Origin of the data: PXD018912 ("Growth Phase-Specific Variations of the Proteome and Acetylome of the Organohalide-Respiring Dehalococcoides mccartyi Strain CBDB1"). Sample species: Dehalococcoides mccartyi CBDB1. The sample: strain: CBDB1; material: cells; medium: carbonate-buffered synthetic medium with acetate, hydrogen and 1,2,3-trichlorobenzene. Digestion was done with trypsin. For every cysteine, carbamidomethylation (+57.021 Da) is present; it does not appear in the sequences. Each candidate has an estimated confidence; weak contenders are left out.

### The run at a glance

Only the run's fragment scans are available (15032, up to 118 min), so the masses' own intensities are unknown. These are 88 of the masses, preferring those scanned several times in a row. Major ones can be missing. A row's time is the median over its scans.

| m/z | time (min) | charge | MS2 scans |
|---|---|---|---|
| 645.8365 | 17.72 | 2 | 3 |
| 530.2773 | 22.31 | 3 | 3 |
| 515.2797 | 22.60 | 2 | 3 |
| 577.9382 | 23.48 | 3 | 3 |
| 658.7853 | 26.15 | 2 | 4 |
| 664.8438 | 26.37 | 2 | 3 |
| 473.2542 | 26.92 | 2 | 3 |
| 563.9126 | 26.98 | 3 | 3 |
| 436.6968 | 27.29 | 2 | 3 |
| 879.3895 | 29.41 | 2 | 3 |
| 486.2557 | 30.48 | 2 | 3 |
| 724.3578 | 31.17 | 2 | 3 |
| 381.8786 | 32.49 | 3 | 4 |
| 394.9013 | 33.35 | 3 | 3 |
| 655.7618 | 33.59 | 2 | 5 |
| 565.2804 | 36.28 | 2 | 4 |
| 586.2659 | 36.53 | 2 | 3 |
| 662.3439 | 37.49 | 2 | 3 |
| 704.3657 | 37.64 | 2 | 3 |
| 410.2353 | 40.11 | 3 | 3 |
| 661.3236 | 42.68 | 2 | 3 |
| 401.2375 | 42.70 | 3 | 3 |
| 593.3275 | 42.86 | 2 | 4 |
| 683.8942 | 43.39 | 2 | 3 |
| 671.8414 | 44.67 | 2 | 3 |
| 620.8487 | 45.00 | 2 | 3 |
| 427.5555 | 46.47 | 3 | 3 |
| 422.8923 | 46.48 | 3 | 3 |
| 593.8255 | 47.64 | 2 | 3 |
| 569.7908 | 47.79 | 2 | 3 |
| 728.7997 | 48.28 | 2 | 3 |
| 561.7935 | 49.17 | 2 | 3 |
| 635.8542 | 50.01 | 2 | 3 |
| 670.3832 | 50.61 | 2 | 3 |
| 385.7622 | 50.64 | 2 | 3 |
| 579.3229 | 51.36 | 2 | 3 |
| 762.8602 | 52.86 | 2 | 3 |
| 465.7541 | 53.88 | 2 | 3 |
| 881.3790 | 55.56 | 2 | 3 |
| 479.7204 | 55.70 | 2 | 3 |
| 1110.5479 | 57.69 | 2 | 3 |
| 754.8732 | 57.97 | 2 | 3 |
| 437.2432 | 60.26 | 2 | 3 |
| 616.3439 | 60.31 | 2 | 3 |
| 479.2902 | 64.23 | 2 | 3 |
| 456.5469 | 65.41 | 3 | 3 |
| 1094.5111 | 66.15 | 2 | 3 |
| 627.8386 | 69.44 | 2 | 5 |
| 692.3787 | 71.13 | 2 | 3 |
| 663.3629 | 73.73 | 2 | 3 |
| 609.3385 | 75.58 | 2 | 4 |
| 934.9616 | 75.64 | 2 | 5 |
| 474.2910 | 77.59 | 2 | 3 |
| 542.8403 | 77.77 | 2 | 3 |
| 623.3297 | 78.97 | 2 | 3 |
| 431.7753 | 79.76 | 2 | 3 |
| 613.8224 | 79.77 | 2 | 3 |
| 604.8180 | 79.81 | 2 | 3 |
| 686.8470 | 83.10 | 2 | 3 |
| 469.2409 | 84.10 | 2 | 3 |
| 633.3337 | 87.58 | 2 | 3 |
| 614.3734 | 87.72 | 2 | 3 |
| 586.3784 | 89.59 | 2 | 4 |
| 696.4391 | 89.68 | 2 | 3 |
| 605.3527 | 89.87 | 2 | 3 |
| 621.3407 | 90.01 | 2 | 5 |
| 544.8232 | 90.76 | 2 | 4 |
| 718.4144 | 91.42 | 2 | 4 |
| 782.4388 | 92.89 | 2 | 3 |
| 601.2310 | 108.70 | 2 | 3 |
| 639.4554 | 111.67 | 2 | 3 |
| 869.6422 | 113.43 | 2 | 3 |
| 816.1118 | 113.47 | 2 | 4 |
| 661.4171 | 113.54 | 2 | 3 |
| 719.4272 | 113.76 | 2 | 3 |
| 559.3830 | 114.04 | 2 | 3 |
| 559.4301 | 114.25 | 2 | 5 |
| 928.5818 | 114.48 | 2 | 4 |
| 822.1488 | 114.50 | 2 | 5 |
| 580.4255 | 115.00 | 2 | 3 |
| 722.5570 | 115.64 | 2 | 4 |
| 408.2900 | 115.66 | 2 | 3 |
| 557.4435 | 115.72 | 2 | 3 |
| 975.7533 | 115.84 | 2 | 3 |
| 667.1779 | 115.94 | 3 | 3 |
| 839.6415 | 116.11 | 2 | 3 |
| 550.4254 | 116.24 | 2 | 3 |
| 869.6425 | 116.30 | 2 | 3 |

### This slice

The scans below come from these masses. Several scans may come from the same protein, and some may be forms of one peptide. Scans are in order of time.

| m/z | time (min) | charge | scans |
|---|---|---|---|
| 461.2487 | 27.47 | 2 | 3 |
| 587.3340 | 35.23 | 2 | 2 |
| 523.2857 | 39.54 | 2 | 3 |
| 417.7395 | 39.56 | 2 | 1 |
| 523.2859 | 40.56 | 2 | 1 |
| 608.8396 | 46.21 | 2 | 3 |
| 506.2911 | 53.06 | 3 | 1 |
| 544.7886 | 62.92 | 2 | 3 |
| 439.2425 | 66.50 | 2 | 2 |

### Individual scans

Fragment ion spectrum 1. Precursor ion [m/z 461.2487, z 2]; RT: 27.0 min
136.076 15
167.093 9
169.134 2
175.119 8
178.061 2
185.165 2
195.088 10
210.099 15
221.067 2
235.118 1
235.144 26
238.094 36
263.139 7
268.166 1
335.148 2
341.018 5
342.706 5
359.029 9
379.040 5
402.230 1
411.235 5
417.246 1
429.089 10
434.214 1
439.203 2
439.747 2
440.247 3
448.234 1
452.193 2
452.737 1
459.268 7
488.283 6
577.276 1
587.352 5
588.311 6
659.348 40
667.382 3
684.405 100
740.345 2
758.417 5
Assigned peaks:
175.119 y1
210.099 a2
235.118 internal HP
238.094 b2
268.166 internal PVA
335.148 b3
342.706 y6(2+)
402.230 y7-H2O(2+)
411.235 y7(2+)
417.246 y3
434.214 b4
452.737 precursor-NH3(2+)
488.283 y4
587.352 y5
667.382 y6-NH3
684.405 y6
Suggested sequence: [Carbamyl]-GHPVALER, 80%
Source protein: Chaperonin GroEL (groEL, Q3ZYW8), if the peptide is right

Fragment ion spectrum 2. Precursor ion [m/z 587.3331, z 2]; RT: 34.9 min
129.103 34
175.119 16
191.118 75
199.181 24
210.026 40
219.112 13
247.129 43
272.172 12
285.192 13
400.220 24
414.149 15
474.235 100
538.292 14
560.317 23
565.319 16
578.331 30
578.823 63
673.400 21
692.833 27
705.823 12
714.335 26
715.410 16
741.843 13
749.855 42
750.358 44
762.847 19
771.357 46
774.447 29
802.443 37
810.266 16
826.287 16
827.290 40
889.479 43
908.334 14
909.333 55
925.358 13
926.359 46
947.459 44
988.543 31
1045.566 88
Assigned peaks:
175.119 y1
285.192 b3
400.220 b4
560.317 y5
578.331 precursor-H2O(2+)
578.823 precursor-NH3(2+)
673.400 y6
774.447 y7
889.479 y8
988.543 y9
1045.566 y10
Suggested sequence: KGVDTLANTVR, 99%
Source protein: Chaperonin GroEL (groEL, Q3ZYW8)

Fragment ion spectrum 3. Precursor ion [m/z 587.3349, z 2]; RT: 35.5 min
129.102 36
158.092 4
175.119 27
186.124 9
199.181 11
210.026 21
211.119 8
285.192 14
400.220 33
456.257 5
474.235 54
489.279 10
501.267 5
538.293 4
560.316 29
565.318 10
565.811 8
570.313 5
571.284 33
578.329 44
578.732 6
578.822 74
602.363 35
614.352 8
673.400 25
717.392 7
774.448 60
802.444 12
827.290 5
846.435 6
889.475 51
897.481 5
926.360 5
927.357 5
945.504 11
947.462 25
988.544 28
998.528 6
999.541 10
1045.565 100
Same precursor as scan 2. Recurring here: scan 2's b4, y1, y5, y6, y7, y8, y9 and y10.
Assigned peaks:
158.092 y1-NH3
175.119 y1
186.124 b2
285.192 b3
400.220 b4
489.279 y4
501.267 b5
560.316 y5
578.329 precursor-H2O(2+)
578.822 precursor-NH3(2+)
614.352 b6
673.400 y6
774.448 y7
889.475 y8
988.544 y9
999.541 b10
1045.565 y10
Suggested sequence: KGVDTLANTVR, 99%
Source protein: Chaperonin GroEL (groEL, Q3ZYW8)

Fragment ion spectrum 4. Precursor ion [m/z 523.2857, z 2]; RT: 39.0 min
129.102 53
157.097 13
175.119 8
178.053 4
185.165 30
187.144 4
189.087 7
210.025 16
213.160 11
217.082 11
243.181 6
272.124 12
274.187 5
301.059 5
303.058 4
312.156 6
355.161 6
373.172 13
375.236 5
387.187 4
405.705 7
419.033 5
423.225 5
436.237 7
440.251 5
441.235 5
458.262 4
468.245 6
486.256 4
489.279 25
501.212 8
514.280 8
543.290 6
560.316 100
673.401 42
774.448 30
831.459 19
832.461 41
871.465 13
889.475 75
Against scan 2, the neutral mass is about 128.09 Da lighter. The peaks in common include that scan's y1, y5, y6, y7 and y8. Shifted by that mass: scan 2's b3 to 157.097 (b2 here), b4 to 272.124 (b3 here).
Assigned peaks:
129.102 a2
157.097 b2
175.119 y1
189.087 internal DT-CO
217.082 internal DT
272.124 b3
274.187 y2
355.161 b4-H2O
373.172 b4
375.236 y3
436.237 y8-H2O(2+)
458.262 a5
468.245 b5-H2O
486.256 b5
489.279 y4
514.280 precursor-H2O(2+)
543.290 y5-NH3
560.316 y5
673.401 y6
774.448 y7
889.475 y8
Suggested sequence: GVDTLANTVR, 99%
Source protein: Chaperonin GroEL (groEL, Q3ZYW8)

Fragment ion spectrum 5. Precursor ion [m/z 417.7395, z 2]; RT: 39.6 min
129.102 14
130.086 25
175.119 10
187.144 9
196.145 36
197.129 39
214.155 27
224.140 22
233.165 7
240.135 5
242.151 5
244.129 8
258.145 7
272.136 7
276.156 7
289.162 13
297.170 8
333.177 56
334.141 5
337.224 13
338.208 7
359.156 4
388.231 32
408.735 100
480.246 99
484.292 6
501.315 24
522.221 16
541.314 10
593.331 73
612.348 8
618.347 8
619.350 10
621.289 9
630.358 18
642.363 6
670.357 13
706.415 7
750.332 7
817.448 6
Assigned peaks:
129.102 y1-H2O
130.086 y1-NH3
214.155 a2
224.140 b2-H2O
242.151 b2
258.145 y2-H2O
276.156 y2
297.170 y5(2+)
333.177 y3
334.141 internal FGE
337.224 b3-H2O
338.208 b3-NH3
408.735 precursor-H2O(2+)
480.246 y4
484.292 b4-H2O
541.314 b5-H2O
593.331 y5
670.357 b6-H2O
706.415 y6
Suggested sequence: QIIFGEK, 99%
Source protein: Chaperonin GroEL (groEL, Q3ZYW8)

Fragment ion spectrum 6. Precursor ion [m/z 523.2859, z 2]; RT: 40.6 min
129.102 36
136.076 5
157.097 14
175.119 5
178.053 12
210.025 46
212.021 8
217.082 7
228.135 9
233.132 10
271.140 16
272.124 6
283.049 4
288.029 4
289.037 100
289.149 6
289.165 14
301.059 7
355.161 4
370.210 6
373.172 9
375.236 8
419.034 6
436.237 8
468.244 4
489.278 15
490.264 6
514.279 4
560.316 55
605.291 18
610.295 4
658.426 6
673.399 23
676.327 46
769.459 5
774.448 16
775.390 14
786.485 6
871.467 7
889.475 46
The same precursor as scan 4, but 2 min later. Shared peaks include scan 4's b4, y1, y3, y4, y5, y6, y7 and y8.
Assigned peaks:
129.102 a2
157.097 b2
175.119 y1
217.082 internal DT
272.124 b3
355.161 b4-H2O
373.172 b4
375.236 y3
436.237 y8-H2O(2+)
468.244 b5-H2O
489.278 y4
514.279 precursor-H2O(2+)
560.316 y5
673.399 y6
774.448 y7
889.475 y8
Suggested sequence: GVDTLANTVR, 99%
Source protein: Chaperonin GroEL (groEL, Q3ZYW8)

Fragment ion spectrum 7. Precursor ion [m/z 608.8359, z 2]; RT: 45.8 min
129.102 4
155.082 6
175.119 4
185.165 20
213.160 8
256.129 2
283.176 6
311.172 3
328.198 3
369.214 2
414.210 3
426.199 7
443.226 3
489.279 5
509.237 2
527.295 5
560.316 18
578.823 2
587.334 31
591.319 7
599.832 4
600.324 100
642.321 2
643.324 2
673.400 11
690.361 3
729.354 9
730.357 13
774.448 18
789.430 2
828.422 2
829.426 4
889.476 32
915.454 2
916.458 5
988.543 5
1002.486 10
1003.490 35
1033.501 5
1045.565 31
Against scan 3, this peptide measures about 43.00 Da heavier. Shared peaks include that scan's y1, y4, y5, y6, y7, y8, y9 and y10. Shifted by that mass: that scan's b3 to 328.198, b4 to 443.226.
Assigned peaks:
175.119 y1
311.172 b3-NH3
328.198 b3
426.199 b4-NH3
443.226 b4
489.279 y4
560.316 y5
599.832 precursor-H2O(2+)
600.324 precursor-NH3(2+)
673.400 y6
774.448 y7
889.476 y8
988.543 y9
1045.565 y10
Suggested sequence: [Carbamyl]-KGVDTLANTVR, 80%; alternatively K[Carbamyl]GVDTLANTVR, 5%
Localization is not certain.
Source protein: Chaperonin GroEL (groEL, Q3ZYW8)

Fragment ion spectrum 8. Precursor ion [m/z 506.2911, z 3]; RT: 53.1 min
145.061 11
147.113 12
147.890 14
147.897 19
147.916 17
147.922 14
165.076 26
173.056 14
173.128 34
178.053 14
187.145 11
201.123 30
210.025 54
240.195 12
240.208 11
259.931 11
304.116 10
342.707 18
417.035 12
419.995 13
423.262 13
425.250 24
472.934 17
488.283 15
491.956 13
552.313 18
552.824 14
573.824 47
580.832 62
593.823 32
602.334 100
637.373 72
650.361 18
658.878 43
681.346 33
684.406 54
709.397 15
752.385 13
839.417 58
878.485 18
Assigned peaks:
173.128 a2
201.123 b2
342.707 y6(2+)
488.283 y4
573.824 y10(2+)
593.823 y11-NH3(2+)
602.334 y11(2+)
650.361 y12-NH3(2+)
658.878 y12(2+)
684.406 y6
709.397 y13(2+)
878.485 y8
Suggested sequence: VTLGPK[Carbamyl]GHPVALER, 85%
Source protein: Chaperonin GroEL (groEL, Q3ZYW8)

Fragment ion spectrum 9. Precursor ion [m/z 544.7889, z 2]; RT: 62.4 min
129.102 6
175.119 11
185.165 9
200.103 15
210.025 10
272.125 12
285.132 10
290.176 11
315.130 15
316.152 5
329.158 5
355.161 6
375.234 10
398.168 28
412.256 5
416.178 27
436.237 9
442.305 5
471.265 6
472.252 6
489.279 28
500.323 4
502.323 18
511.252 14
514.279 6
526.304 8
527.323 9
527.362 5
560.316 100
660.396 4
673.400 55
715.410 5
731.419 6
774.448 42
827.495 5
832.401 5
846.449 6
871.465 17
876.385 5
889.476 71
Relative to scan 6, this peptide measures about 43.01 Da heavier. Shared peaks include scan 6's y1, y3, y4, y5, y6, y7 and y8. Moved by the same mass: scan 6's b2 to 200.103, b3 to 315.130, b4 to 416.178.
Assigned peaks:
175.119 y1
200.103 b2
315.130 b3
316.152 internal VDT
375.234 y3
398.168 b4-H2O
416.178 b4
436.237 y8-H2O(2+)
471.265 y4-H2O
472.252 y4-NH3
489.279 y4
511.252 b5-H2O
560.316 y5
673.400 y6
774.448 y7
871.465 y8-H2O
889.476 y8
Suggested sequence: [Carbamyl]-GVDTLANTVR, 85%
Source protein: Chaperonin GroEL (groEL, Q3ZYW8)

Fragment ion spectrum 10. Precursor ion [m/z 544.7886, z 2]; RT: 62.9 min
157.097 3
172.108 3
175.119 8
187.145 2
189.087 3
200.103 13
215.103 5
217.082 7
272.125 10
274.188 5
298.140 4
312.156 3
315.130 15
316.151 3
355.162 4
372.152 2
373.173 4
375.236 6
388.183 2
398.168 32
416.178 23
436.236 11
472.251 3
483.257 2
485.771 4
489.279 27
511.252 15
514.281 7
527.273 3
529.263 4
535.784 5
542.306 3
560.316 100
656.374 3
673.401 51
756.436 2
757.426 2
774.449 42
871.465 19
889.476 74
The same precursor as scan 9. Recurring here: scan 9's b4, y1, y3, y4, y5, y6, y7 and y8.
Assigned peaks:
172.108 a2
175.119 y1
189.087 internal DT-CO
200.103 b2
215.103 internal VD
217.082 internal DT
274.188 y2
298.140 internal VDT-H2O
315.130 b3
316.151 internal VDT
375.236 y3
388.183 a4
398.168 b4-H2O
416.178 b4
436.236 y8-H2O(2+)
472.251 y4-NH3
485.771 y9-H2O(2+)
489.279 y4
511.252 b5-H2O
529.263 b5
535.784 precursor-H2O(2+)
542.306 y5-H2O
560.316 y5
656.374 y6-NH3
673.401 y6
756.436 y7-H2O
757.426 y7-NH3
774.449 y7
871.465 y8-H2O
889.476 y8
Suggested sequence: [Carbamyl]-GVDTLANTVR, 90%
Source protein: Chaperonin GroEL (groEL, Q3ZYW8)

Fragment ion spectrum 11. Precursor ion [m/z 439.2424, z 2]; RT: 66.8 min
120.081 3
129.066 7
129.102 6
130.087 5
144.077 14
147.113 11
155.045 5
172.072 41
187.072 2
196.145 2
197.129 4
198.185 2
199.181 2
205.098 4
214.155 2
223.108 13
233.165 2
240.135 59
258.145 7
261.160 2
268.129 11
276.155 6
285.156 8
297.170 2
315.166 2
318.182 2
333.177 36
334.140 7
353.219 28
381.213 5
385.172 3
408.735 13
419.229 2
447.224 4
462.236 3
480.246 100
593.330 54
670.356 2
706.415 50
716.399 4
Relative to scan 5, the neutral mass is about 43.01 Da heavier. Shared peaks include that scan's y2, y3, y4, y5, y5(2+) and y6. Shifted by that mass: scan 5's b2 to 285.156.
Assigned peaks:
120.081 imm(F)
129.102 y1-H2O
130.087 y1-NH3
144.077 a1
147.113 y1
172.072 b1
187.072 internal GE
205.098 internal FG
233.165 internal IF-CO
258.145 y2-H2O
261.160 internal IF
268.129 b2-NH3
276.155 y2
285.156 b2
297.170 y5(2+)
315.166 y3-H2O
318.182 internal IFG
333.177 y3
334.140 internal FGE
381.213 b3-NH3
447.224 internal IFGE
462.236 y4-H2O
480.246 y4
593.330 y5
706.415 y6
Suggested sequence: [Carbamyl]-QIIFGEK, 85%
Source protein: Chaperonin GroEL (groEL, Q3ZYW8)

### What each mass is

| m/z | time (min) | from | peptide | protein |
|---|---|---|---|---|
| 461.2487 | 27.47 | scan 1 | [Carbamyl]-GHPVALER (uncertain) | groEL, if the peptide is right |
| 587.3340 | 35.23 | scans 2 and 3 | KGVDTLANTVR | groEL |
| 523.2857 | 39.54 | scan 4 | GVDTLANTVR | groEL |
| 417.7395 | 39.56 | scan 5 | QIIFGEK | groEL |
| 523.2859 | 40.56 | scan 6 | GVDTLANTVR | groEL |
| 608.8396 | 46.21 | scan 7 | [Carbamyl]-KGVDTLANTVR (site uncertain) | groEL |
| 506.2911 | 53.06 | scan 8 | VTLGPK[Carbamyl]GHPVALER | groEL |
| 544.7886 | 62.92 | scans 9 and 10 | [Carbamyl]-GVDTLANTVR | groEL |
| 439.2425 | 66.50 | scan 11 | [Carbamyl]-QIIFGEK | groEL |

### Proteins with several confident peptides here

- Scans 2, 3, 4, 5, 6, 7, 8, 9, 10 and 11: 4 peptides of Chaperonin GroEL (groEL, Q3ZYW8). These scans cover residues 4-10 and 17-41 of its 537 residues. Scan 1 may belong here too.